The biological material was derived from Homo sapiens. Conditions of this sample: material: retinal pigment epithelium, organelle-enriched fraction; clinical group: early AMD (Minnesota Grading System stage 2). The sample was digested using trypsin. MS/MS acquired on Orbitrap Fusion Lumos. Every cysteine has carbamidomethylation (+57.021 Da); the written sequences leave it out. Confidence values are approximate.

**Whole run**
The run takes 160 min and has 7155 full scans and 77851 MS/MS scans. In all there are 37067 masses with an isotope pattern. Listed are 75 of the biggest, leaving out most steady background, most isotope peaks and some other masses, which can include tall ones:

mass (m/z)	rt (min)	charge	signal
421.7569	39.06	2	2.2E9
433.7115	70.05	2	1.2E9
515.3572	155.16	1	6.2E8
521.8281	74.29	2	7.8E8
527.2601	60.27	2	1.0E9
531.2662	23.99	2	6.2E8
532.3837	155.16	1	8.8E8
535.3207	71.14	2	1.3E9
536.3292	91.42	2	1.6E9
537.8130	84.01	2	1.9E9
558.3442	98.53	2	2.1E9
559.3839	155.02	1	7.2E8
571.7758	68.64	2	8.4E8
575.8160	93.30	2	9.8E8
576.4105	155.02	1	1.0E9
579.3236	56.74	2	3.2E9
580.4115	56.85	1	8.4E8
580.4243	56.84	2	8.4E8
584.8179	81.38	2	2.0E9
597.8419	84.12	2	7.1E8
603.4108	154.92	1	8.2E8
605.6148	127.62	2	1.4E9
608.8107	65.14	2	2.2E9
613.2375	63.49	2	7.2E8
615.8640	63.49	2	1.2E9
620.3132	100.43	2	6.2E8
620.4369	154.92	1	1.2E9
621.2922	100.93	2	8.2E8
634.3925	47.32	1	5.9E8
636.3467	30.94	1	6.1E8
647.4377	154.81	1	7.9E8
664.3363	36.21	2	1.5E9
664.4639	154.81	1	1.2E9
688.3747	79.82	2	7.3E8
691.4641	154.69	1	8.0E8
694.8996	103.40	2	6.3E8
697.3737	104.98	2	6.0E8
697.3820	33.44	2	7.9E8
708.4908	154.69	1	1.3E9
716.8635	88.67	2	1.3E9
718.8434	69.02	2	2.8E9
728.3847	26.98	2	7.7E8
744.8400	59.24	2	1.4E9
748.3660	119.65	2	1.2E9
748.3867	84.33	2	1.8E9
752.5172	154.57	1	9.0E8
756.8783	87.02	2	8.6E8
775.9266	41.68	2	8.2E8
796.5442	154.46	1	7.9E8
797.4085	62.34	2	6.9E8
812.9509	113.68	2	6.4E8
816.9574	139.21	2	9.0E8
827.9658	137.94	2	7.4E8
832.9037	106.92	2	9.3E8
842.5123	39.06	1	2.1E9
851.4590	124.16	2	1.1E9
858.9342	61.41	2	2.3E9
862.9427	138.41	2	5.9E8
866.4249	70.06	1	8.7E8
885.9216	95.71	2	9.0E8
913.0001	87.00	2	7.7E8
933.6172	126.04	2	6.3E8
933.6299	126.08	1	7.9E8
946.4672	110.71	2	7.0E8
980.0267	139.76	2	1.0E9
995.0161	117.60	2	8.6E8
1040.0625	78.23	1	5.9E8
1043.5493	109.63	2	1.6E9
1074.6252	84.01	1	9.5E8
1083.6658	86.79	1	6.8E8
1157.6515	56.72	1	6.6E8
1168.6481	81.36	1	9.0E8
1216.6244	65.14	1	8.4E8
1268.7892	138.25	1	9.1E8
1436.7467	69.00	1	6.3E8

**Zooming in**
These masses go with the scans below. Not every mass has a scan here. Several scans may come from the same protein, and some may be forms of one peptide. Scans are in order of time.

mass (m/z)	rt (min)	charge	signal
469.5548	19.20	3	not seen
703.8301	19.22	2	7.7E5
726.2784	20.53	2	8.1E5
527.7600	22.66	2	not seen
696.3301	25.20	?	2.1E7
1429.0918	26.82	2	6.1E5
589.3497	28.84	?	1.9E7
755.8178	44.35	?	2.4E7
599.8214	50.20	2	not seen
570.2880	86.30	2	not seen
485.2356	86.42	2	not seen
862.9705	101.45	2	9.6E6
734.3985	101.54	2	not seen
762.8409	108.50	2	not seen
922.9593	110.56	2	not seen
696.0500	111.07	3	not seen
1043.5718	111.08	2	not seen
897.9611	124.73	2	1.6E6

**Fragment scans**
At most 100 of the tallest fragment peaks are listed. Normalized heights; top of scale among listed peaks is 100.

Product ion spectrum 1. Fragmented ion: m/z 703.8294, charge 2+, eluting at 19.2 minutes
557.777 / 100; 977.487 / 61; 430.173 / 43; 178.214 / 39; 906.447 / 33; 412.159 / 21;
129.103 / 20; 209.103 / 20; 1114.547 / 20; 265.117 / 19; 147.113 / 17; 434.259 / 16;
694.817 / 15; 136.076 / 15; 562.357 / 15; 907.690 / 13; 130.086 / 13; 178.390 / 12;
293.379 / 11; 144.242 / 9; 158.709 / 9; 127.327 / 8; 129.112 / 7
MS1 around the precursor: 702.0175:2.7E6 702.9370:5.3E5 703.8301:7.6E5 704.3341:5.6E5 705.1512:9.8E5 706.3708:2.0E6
Best match: YEHANDDKSSLK
ID confidence: confident
From: Pyridoxal-dependent decarboxylase domain-containing protein 1 (PDXDC1, Q6P996)
Peaks accounted for:
147.113 y1
434.259 y4
562.357 y5
906.447 y8
977.487 y9
1114.547 y10
557.777 y10(2+)
430.173 b3
129.103 y1-H2O
130.086 y1-NH3
412.159 b3-H2O
265.117 a2
694.817 precursor-H2O(2+)
209.103 HA internal
136.076 Imm-Y

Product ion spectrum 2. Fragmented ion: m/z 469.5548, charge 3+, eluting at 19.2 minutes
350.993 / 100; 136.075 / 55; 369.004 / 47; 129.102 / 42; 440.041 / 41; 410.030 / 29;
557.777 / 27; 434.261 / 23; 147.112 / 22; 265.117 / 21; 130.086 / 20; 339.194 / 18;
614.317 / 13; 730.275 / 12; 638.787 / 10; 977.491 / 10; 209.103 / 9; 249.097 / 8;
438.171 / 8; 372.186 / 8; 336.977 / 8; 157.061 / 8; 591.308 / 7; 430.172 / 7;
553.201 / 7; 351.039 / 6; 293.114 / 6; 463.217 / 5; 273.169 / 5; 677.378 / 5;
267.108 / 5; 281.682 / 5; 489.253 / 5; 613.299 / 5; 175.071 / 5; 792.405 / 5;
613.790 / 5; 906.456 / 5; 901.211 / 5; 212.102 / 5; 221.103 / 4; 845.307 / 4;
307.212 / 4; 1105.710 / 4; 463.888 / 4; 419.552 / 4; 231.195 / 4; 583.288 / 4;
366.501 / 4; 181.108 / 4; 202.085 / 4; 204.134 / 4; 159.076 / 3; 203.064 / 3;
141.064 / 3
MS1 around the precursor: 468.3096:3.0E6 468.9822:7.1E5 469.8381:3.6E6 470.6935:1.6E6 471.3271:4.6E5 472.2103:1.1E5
Same neutral mass as scan 1, at another charge and at about the same time. The peaks in common include that scan's b3, y1, y4, y8, y9 and y10(2+).
Best match: YEHANDDKSSLK
ID confidence: confident
From: Pyridoxal-dependent decarboxylase domain-containing protein 1 (PDXDC1, Q6P996)
Peaks accounted for:
147.112 y1
434.261 y4
281.682 y5(2+)
677.378 y6
339.194 y6(2+)
792.405 y7
906.456 y8
977.491 y9
489.253 y9(2+)
557.777 y10(2+)
372.186 y10(3+)
293.114 b2
430.172 b3
730.275 b6
845.307 b7
129.102 y1-H2O
130.086 y1-NH3
273.169 y5-NH3(2+)
613.299 y11-H2O(2+)
613.790 y11-NH3(2+)
265.117 a2
463.888 precursor-NH3(3+)
438.171 HAND internal
136.075 Imm-Y

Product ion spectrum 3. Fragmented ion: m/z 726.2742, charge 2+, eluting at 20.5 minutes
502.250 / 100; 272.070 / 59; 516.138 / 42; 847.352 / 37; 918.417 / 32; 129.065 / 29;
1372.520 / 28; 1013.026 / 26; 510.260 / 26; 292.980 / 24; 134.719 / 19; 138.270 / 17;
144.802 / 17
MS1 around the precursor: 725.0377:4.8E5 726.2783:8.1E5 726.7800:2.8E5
Best match: ECEDASEEPEEK
ID confidence: fairly confident
From: Large neutral amino acids transporter small subunit 4 (SLC43A2, Q8N370)
Peaks accounted for:
502.250 y4
847.352 y7
918.417 y8
272.070 b2-H2O
516.138 b4-H2O

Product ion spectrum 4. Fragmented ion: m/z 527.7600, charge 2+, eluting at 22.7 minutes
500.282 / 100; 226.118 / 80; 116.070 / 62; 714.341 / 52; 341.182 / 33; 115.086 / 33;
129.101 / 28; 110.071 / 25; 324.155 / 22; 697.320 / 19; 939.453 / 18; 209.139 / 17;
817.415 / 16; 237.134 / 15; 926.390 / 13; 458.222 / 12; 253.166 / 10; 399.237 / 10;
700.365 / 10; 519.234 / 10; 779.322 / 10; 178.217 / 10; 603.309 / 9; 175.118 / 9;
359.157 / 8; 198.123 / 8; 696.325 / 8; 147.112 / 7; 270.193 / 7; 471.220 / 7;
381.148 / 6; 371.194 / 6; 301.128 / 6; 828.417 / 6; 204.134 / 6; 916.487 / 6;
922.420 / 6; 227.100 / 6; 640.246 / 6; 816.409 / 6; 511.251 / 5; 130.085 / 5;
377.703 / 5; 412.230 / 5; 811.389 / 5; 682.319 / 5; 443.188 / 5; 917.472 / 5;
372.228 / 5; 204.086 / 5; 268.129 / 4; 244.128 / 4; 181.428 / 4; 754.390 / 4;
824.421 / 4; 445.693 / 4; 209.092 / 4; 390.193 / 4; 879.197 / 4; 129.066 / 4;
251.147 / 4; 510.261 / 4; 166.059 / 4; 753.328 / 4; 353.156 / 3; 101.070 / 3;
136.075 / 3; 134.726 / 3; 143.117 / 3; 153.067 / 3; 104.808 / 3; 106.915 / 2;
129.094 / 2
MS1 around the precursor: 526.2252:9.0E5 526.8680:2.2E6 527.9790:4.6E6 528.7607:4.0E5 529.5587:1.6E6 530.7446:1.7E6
Best match: DKDVAGQPQP
ID confidence: confident
From: Large neutral amino acids transporter small subunit 2 (SLC7A8, Q9UHI5)
Peaks accounted for:
116.070 y1
341.182 y3
244.128 b2
359.157 b3
458.222 b4
714.341 b7
811.389 b8
939.453 b9
324.155 y3-NH3
226.118 b2-H2O
227.100 b2-NH3
511.251 b5-H2O
696.325 b7-H2O
697.320 b7-NH3
922.420 b9-NH3
101.070 Imm-Q

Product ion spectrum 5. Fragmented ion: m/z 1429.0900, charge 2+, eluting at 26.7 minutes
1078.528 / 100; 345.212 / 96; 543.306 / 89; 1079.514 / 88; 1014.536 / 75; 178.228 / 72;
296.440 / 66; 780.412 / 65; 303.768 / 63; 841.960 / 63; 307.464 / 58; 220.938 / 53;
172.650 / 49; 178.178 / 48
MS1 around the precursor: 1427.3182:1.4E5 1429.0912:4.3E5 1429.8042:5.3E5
Best match: GSGTEEANEDM[+15.9949]EEQQQPM[+15.9949]YQPTPTK
ID confidence: tentative
From: Large neutral amino acids transporter small subunit 2 (SLC7A8, Q9UHI5), if the peptide is right
Peaks accounted for:
345.212 y3
543.306 y5
1078.528 y9

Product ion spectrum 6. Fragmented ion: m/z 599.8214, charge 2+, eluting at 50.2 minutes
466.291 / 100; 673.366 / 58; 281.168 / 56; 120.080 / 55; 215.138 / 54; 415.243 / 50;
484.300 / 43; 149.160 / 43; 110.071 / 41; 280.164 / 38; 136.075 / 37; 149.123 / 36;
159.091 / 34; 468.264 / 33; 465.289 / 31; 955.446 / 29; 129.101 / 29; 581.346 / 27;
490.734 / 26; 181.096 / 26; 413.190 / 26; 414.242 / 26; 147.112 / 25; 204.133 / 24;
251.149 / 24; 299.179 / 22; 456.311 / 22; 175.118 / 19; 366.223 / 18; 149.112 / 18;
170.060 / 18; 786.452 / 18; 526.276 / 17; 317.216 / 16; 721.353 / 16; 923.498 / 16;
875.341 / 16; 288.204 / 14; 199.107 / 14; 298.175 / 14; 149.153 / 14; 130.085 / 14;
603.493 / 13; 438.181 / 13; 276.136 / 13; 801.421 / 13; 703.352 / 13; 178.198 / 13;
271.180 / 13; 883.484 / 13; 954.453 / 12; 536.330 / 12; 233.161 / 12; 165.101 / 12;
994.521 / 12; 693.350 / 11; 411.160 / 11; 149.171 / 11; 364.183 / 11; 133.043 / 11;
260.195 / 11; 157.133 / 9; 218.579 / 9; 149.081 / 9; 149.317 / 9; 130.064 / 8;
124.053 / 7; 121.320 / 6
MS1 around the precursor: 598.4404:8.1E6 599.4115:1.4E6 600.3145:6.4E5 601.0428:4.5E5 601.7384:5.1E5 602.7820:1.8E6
Best match: FQHLPCVLGK
ID confidence: confident
From: E3 ubiquitin-protein ligase TRIM4 (TRIM4, Q9C037)
Peaks accounted for:
147.112 y1
204.133 y2
317.216 y3
673.366 y6
786.452 y7
923.498 y8
276.136 b2
413.190 b3
526.276 b4
129.101 y1-H2O
130.085 y1-NH3
110.071 Imm-H
120.080 Imm-F
133.043 Imm-C(cam)

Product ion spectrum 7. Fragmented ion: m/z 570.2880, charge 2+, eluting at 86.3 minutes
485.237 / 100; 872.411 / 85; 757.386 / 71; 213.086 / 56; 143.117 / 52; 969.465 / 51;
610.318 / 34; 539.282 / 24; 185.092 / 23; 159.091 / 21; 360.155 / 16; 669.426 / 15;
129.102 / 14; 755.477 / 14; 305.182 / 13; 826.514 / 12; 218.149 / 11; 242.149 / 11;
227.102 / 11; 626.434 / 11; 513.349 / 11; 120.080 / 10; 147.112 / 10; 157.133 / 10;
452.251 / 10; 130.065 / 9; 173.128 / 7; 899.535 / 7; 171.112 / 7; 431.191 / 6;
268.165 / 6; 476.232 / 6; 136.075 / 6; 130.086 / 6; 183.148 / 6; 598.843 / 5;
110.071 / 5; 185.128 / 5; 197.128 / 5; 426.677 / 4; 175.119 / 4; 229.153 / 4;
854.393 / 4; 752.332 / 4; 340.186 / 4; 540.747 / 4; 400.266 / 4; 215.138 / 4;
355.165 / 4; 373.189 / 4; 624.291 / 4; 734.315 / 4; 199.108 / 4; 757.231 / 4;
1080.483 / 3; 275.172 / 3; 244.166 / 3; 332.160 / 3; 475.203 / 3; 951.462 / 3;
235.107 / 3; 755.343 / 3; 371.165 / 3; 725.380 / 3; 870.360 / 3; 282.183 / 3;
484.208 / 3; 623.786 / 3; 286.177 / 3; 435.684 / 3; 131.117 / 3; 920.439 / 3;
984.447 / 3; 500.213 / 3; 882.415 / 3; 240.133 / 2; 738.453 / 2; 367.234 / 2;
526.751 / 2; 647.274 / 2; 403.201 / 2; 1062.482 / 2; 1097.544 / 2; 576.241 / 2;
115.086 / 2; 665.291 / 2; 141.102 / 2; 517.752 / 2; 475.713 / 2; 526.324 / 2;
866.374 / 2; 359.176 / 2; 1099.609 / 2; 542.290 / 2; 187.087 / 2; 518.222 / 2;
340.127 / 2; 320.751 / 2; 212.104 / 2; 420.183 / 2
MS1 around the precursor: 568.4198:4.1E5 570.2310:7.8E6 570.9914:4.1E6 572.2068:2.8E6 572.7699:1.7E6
Best match: GLPDFASFSAK
ID confidence: confident
From: Peroxisomal 2,4-dienoyl-CoA reductase [(3E)-enoyl-CoA-producing] (DECR2, Q9NUI1)
Peaks accounted for:
147.112 y1
218.149 y2
305.182 y3
452.251 y4
539.282 y5
610.318 y6
757.386 y7
872.411 y8
969.465 y9
485.237 y9(2+)
171.112 b2
268.165 b3
129.102 y1-H2O
130.086 y1-NH3
951.462 y9-H2O
476.232 y9-H2O(2+)
143.117 a2
185.092 PD-CO internal
213.086 PD internal
235.107 SF internal
360.155 PDF internal
431.191 PDFA internal
518.222 PDFAS internal
665.291 PDFASF internal
120.080 Imm-F
Probable second peptide in the scan: EGTKDSHDPLPSWAELLRPK (4+, m/z 569.80): y2 244.166, y3 400.266, y4 513.349, y5 626.434, y6 755.477, y7 826.514, b8 870.360

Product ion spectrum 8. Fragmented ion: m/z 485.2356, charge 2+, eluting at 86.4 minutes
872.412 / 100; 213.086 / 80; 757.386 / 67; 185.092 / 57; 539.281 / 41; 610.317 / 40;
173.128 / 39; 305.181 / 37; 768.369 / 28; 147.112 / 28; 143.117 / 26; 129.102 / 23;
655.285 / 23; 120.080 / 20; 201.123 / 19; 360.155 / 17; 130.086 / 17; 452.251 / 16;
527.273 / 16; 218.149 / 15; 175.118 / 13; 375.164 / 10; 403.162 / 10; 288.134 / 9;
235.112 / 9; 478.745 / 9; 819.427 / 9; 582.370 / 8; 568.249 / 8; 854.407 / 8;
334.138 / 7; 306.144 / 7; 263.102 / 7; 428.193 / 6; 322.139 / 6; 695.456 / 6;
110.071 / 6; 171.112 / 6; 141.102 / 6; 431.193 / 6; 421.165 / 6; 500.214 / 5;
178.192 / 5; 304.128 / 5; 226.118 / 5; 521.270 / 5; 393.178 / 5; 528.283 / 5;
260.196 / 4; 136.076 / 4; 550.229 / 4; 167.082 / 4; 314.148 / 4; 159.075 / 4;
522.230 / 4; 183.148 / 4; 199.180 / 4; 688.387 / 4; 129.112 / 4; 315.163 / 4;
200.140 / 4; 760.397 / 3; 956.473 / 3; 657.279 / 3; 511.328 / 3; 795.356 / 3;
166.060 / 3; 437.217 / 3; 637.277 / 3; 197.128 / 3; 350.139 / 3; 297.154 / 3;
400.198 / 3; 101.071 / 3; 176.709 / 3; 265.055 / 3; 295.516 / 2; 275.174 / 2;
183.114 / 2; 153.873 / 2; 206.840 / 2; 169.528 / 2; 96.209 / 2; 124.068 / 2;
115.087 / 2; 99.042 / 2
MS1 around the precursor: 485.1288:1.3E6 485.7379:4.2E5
Relative to scan 7, the neutral mass is about 170.10 Da lighter. Shared peaks include scan 7's y1, y2, y3, y4, y5, y6, y7 and y8.
Best match: PDFASFSAK
ID confidence: confident
From: Peroxisomal 2,4-dienoyl-CoA reductase [(3E)-enoyl-CoA-producing] (DECR2, Q9NUI1)
Peaks accounted for:
147.112 y1
218.149 y2
305.181 y3
452.251 y4
539.281 y5
610.317 y6
757.386 y7
872.412 y8
213.086 b2
360.155 b3
431.193 b4
129.102 y1-H2O
130.086 y1-NH3
200.140 y2-H2O
201.123 y2-NH3
521.270 y5-H2O
854.407 y8-H2O
428.193 y8-NH3(2+)
500.214 b5-H2O
185.092 a2
159.075 AS internal
263.102 DF internal
288.134 FAS-H2O internal
304.128 SFS-H2O internal
306.144 FAS internal
322.139 SFS internal
334.138 DFA internal
393.178 ASFS internal
120.080 Imm-F

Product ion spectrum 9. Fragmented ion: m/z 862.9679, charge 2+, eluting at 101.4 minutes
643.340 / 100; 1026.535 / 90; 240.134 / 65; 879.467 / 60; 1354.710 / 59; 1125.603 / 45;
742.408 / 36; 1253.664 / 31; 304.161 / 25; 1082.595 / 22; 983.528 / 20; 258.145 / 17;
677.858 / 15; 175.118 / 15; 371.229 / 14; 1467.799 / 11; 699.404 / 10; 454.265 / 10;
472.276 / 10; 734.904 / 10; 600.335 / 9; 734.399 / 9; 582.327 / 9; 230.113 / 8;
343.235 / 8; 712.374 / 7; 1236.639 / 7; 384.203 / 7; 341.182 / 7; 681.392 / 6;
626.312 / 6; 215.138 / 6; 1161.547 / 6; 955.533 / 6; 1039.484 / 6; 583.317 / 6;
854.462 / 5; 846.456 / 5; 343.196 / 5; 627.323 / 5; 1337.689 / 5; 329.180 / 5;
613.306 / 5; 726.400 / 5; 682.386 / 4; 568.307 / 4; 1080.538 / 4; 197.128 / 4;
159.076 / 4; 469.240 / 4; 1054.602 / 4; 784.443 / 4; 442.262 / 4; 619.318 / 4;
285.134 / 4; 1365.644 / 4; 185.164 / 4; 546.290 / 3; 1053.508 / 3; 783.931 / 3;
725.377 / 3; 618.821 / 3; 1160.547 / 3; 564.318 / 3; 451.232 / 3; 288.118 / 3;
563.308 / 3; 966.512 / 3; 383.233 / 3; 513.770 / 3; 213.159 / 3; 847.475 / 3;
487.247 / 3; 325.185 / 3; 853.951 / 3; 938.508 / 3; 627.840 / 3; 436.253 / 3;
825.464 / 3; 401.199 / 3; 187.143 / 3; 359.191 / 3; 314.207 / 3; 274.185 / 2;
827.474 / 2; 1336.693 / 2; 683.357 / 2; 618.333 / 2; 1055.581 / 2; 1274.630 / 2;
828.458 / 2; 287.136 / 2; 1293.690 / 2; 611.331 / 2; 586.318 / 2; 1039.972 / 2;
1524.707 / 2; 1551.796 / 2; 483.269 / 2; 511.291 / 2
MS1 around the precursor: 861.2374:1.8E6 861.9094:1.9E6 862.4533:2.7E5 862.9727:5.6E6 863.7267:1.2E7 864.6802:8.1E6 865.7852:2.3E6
Best match: ASVITQVFHVPLEER
ID confidence: confident
From: Vigilin (HDLBP, Q00341)
Peaks accounted for:
175.118 y1
304.161 y2
546.290 y4
643.340 y5
742.408 y6
879.467 y7
1026.535 y8
513.770 y8(2+)
1125.603 y9
563.308 y9(2+)
1253.664 y10
1354.710 y11
677.858 y11(2+)
1467.799 y12
734.399 y12(2+)
783.931 y13(2+)
159.076 b2
258.145 b3
371.229 b4
472.276 b5
600.335 b6
699.404 b7
983.528 b9
1082.595 b10
287.136 y2-NH3
626.312 y5-NH3
725.377 y6-NH3
1236.639 y10-NH3
618.333 y10-H2O(2+)
618.821 y10-NH3(2+)
1336.693 y11-H2O
1337.689 y11-NH3
240.134 b3-H2O
454.265 b5-H2O
582.327 b6-H2O
681.392 b7-H2O
828.458 b8-H2O
966.512 b9-NH3
343.235 a4
955.533 a9
1054.602 a10
854.462 precursor-NH3(2+)
185.164 VI-CO internal
187.143 IT-CO internal
197.128 VP internal
213.159 VI internal
215.138 IT internal
230.113 TQ internal
285.134 FH internal
314.207 VIT internal
325.185 ITQ-H2O internal
329.180 TQV internal
343.196 ITQ internal
384.203 VFH internal
483.269 VFHV internal
619.318 y10-NH3(2+)+i
734.904 y12(2+)+i

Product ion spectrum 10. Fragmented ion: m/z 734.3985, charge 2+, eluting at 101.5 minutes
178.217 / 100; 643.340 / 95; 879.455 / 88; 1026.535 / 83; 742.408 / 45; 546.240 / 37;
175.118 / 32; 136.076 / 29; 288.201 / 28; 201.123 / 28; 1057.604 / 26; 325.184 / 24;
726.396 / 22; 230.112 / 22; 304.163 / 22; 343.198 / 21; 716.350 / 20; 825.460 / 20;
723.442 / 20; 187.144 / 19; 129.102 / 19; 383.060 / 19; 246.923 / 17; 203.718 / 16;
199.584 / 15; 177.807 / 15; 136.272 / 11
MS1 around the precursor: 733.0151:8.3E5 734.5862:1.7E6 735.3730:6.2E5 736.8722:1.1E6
Against scan 9, this peptide measures about 257.14 Da lighter. The peaks in common include that scan's y1, y2, y5, y6, y7 and y8. Moved by the same mass: scan 9's b6 to 343.198 (b3 here), b9 to 726.396 (b6 here), b10 to 825.460 (b7 here).
Best match: ITQVFHVPLEER
ID confidence: confident
From: Vigilin (HDLBP, Q00341)
Peaks accounted for:
175.118 y1
304.163 y2
643.340 y5
742.408 y6
879.455 y7
1026.535 y8
343.198 b3
726.396 b6
825.460 b7
325.184 b3-H2O
187.144 a2
230.112 TQ internal

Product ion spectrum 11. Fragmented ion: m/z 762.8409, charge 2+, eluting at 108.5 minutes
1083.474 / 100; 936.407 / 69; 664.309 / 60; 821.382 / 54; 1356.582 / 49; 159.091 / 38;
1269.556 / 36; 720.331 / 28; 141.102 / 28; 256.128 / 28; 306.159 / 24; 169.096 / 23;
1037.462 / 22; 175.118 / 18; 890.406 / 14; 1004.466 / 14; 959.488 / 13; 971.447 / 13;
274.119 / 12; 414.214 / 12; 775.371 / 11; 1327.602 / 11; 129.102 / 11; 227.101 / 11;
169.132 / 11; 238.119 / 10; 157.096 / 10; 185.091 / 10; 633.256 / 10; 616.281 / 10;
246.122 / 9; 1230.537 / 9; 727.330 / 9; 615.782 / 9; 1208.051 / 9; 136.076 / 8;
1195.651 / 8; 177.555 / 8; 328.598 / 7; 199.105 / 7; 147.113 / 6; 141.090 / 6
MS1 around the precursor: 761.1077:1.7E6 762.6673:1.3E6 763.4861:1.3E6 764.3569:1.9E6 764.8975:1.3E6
Best match: APSWFDTGLS[+27.9949]EMR
ID confidence: fairly confident
From: Alpha-crystallin B chain (CRYAB, P02511)
Peaks accounted for:
175.118 y1
306.159 y2
720.331 y6
821.382 y7
936.407 y8
1083.474 y9
1269.556 y10
1356.582 y11
727.330 y12(2+)
169.096 b2
256.128 b3
238.119 b3-H2O
141.102 a2
157.096 PS-CO internal
185.091 PS internal
246.122 SW-CO internal
274.119 SW internal
159.091 Imm-W

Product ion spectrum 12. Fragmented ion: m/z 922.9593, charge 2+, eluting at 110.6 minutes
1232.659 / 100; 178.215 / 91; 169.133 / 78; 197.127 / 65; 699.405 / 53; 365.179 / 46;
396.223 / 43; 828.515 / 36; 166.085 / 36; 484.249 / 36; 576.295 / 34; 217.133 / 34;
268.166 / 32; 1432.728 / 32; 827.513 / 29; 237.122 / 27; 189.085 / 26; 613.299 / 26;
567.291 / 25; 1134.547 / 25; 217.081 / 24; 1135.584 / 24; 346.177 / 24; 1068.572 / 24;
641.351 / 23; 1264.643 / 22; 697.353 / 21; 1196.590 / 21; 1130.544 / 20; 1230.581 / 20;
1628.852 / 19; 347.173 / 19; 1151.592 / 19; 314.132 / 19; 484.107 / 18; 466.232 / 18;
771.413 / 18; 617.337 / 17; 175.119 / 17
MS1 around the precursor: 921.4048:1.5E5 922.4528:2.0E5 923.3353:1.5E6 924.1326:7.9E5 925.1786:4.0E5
Best match: SEPVAQVFVHGESLQAF
ID confidence: confident
From: Long-chain-fatty-acid--CoA ligase 1 (ACSL1, P33121)
Peaks accounted for:
166.085 y1
237.122 y2
365.179 y3
1134.547 y10
1432.728 y13
1628.852 y15
217.081 b2
314.132 b3
484.249 b5
1151.592 b11
576.295 b11(2+)
347.173 y3-H2O
466.232 b5-H2O
567.291 b11-H2O(2+)
189.085 a2
268.166 PVA internal
396.223 PVAQ internal

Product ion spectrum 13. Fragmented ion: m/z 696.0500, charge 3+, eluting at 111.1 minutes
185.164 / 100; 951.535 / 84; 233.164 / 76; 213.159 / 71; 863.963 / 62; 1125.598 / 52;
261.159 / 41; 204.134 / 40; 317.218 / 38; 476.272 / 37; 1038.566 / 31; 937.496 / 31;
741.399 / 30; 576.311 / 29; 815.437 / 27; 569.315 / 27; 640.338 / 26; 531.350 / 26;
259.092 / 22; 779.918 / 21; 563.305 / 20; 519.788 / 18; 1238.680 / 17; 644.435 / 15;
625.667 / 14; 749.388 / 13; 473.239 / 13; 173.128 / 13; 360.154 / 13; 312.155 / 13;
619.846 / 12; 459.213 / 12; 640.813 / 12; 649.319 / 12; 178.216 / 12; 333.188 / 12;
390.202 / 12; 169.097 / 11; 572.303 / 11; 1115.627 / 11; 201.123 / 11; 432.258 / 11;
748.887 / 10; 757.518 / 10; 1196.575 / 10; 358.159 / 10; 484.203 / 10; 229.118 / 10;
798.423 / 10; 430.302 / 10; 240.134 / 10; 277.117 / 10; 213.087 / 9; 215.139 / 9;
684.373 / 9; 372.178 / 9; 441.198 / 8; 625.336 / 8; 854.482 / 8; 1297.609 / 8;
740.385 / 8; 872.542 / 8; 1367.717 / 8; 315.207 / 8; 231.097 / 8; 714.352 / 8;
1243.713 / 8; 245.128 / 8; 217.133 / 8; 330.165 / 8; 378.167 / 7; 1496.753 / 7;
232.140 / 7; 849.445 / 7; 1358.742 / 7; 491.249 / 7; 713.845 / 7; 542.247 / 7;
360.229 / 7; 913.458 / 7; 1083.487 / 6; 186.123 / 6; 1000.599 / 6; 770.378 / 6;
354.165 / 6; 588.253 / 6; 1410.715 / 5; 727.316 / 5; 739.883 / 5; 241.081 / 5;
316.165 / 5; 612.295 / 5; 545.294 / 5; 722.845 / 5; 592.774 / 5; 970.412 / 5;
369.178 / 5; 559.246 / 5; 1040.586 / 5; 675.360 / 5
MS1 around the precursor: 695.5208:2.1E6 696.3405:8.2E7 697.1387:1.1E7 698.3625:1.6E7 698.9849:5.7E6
Best match: VIFPAAEDKDQDLITIIGK
ID confidence: confident
From: Vigilin (HDLBP, Q00341)
Peaks accounted for:
204.134 y2
317.218 y3
430.302 y4
531.350 y5
644.435 y6
757.518 y7
872.542 y8
1000.599 y9
1115.627 y10
1243.713 y11
1358.742 y12
779.918 y14(2+)
815.437 y15(2+)
863.963 y16(2+)
576.311 y16(3+)
937.496 y17(2+)
625.336 y17(3+)
213.159 b2
360.229 b3
186.123 y2-H2O
185.164 a2
240.134 PAA internal
316.165 FPA internal
369.178 PAAE internal
484.203 PAAED internal
612.295 PAAEDK internal
625.667 y17(3+)+i

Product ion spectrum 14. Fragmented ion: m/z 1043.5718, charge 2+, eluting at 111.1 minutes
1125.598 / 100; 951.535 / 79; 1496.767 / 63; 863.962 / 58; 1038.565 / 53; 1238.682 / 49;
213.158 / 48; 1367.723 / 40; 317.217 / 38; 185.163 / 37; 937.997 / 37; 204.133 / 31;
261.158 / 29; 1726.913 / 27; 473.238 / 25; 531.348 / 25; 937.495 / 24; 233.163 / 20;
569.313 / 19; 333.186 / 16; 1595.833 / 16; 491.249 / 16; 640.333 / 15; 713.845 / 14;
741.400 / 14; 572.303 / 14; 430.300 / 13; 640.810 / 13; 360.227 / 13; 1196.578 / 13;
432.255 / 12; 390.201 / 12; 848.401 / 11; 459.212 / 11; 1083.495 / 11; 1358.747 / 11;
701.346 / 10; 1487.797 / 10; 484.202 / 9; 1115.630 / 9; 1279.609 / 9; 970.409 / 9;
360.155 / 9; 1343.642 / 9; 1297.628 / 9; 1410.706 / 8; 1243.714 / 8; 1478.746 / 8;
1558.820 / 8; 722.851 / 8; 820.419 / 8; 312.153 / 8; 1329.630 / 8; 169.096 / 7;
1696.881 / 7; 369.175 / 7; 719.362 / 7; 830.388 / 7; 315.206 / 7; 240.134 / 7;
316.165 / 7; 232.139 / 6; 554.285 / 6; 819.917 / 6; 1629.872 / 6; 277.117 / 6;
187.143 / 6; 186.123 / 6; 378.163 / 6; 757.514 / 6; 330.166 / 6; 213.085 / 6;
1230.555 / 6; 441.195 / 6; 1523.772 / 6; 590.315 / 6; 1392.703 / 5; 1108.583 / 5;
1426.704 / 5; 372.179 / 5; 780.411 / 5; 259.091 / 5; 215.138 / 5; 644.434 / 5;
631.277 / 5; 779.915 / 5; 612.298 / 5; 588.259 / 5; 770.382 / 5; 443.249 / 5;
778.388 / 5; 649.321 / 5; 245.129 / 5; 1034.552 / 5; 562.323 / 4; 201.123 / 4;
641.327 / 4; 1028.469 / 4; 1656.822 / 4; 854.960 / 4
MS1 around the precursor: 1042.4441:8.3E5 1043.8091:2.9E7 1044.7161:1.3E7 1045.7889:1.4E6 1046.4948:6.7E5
The same neutral mass as scan 13, in a different charge state and at about the same time. The peaks in common include that scan's y6, y7, y10, y11, y12, y14(2+), y16(2+) and y17(2+).
Best match: VIFPAAEDKDQDLITIIGK
ID confidence: confident
From: Vigilin (HDLBP, Q00341)
Peaks accounted for:
204.133 y2
317.217 y3
430.300 y4
531.348 y5
644.434 y6
757.514 y7
1115.630 y10
1243.714 y11
1358.747 y12
1487.797 y13
1558.820 y14
779.915 y14(2+)
1629.872 y15
1726.913 y16
863.962 y16(2+)
937.495 y17(2+)
213.158 b2
360.227 b3
1329.630 b12
1656.822 b15
186.123 y2-H2O
854.960 y16-H2O(2+)
1196.578 b11-H2O
819.917 b15-H2O(2+)
820.419 b15-NH3(2+)
185.163 a2
1034.552 precursor-H2O(2+)
240.134 PAA internal
316.165 FPA internal
369.175 PAAE internal
443.249 DLIT internal
484.202 PAAED internal
612.298 PAAEDK internal
780.411 y14(2+)+i
937.997 y17(2+)+i
Probable second peptide in the scan: LFETVEELSSPLTAHVTGR (2+, m/z 1043.54): y2 232.139, b2 261.158, y3 333.186, b3 390.201, y4 432.255, b4 491.249, y5 569.313, b5 590.315, b6 719.362, y7 741.400, b7 848.401, y9 951.535, y10 1038.565, y11 1125.598, y12 1238.682, y13 1367.723, y14 1496.767, y15 1595.833, y16 1696.881

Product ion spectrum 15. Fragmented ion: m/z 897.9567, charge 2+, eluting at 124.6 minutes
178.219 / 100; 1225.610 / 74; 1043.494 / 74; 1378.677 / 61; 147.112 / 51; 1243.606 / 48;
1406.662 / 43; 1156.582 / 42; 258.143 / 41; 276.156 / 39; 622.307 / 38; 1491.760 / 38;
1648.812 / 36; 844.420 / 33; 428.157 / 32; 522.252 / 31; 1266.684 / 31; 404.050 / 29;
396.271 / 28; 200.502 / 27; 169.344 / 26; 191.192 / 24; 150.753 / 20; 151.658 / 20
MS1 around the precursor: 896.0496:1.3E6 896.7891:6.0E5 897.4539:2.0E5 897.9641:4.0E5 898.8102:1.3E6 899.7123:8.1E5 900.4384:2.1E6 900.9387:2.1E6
Best match: RLPVMMDEALSYLEK
ID confidence: fairly confident
From: Dolichyl-phosphate beta-glucosyltransferase (ALG5, Q9Y673)
Peaks accounted for:
147.112 y1
276.156 y2
1043.494 b9
522.252 b9(2+)
1156.582 b10
1243.606 b11
622.307 b11(2+)
1406.662 b12
1648.812 b14
258.143 y2-H2O
1225.610 b11-H2O
1378.677 a12

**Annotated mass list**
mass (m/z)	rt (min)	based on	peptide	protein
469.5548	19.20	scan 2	YEHANDDKSSLK	PDXDC1
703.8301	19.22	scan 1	YEHANDDKSSLK	PDXDC1
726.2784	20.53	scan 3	ECEDASEEPEEK	SLC43A2
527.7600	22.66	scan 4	DKDVAGQPQP	SLC7A8
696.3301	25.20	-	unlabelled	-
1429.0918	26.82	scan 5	GSGTEEANEDM[+15.9949]EEQQQPM[+15.9949]YQPTPTK (uncertain)	SLC7A8, if the peptide is right
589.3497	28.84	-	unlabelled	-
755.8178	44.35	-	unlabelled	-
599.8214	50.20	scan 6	FQHLPCVLGK	TRIM4
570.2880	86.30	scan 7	GLPDFASFSAK	DECR2
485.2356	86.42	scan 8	PDFASFSAK	DECR2
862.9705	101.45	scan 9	ASVITQVFHVPLEER	HDLBP
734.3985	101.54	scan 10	ITQVFHVPLEER	HDLBP
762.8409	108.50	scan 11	APSWFDTGLS[+27.9949]EMR	CRYAB
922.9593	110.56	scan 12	SEPVAQVFVHGESLQAF	ACSL1
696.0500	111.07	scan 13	VIFPAAEDKDQDLITIIGK	HDLBP
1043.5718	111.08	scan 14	VIFPAAEDKDQDLITIIGK	HDLBP
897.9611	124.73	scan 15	RLPVMMDEALSYLEK	ALG5

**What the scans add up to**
- Scans 7 and 8: 2 peptides of Peroxisomal 2,4-dienoyl-CoA reductase [(3E)-enoyl-CoA-producing] (DECR2, Q9NUI1). These scans cover residues 281-291 of its 292 residues.
- Scans 9, 10, 13 and 14: 3 peptides of Vigilin (HDLBP, Q00341). These scans cover residues 73-87 and 761-779 of its 1268 residues.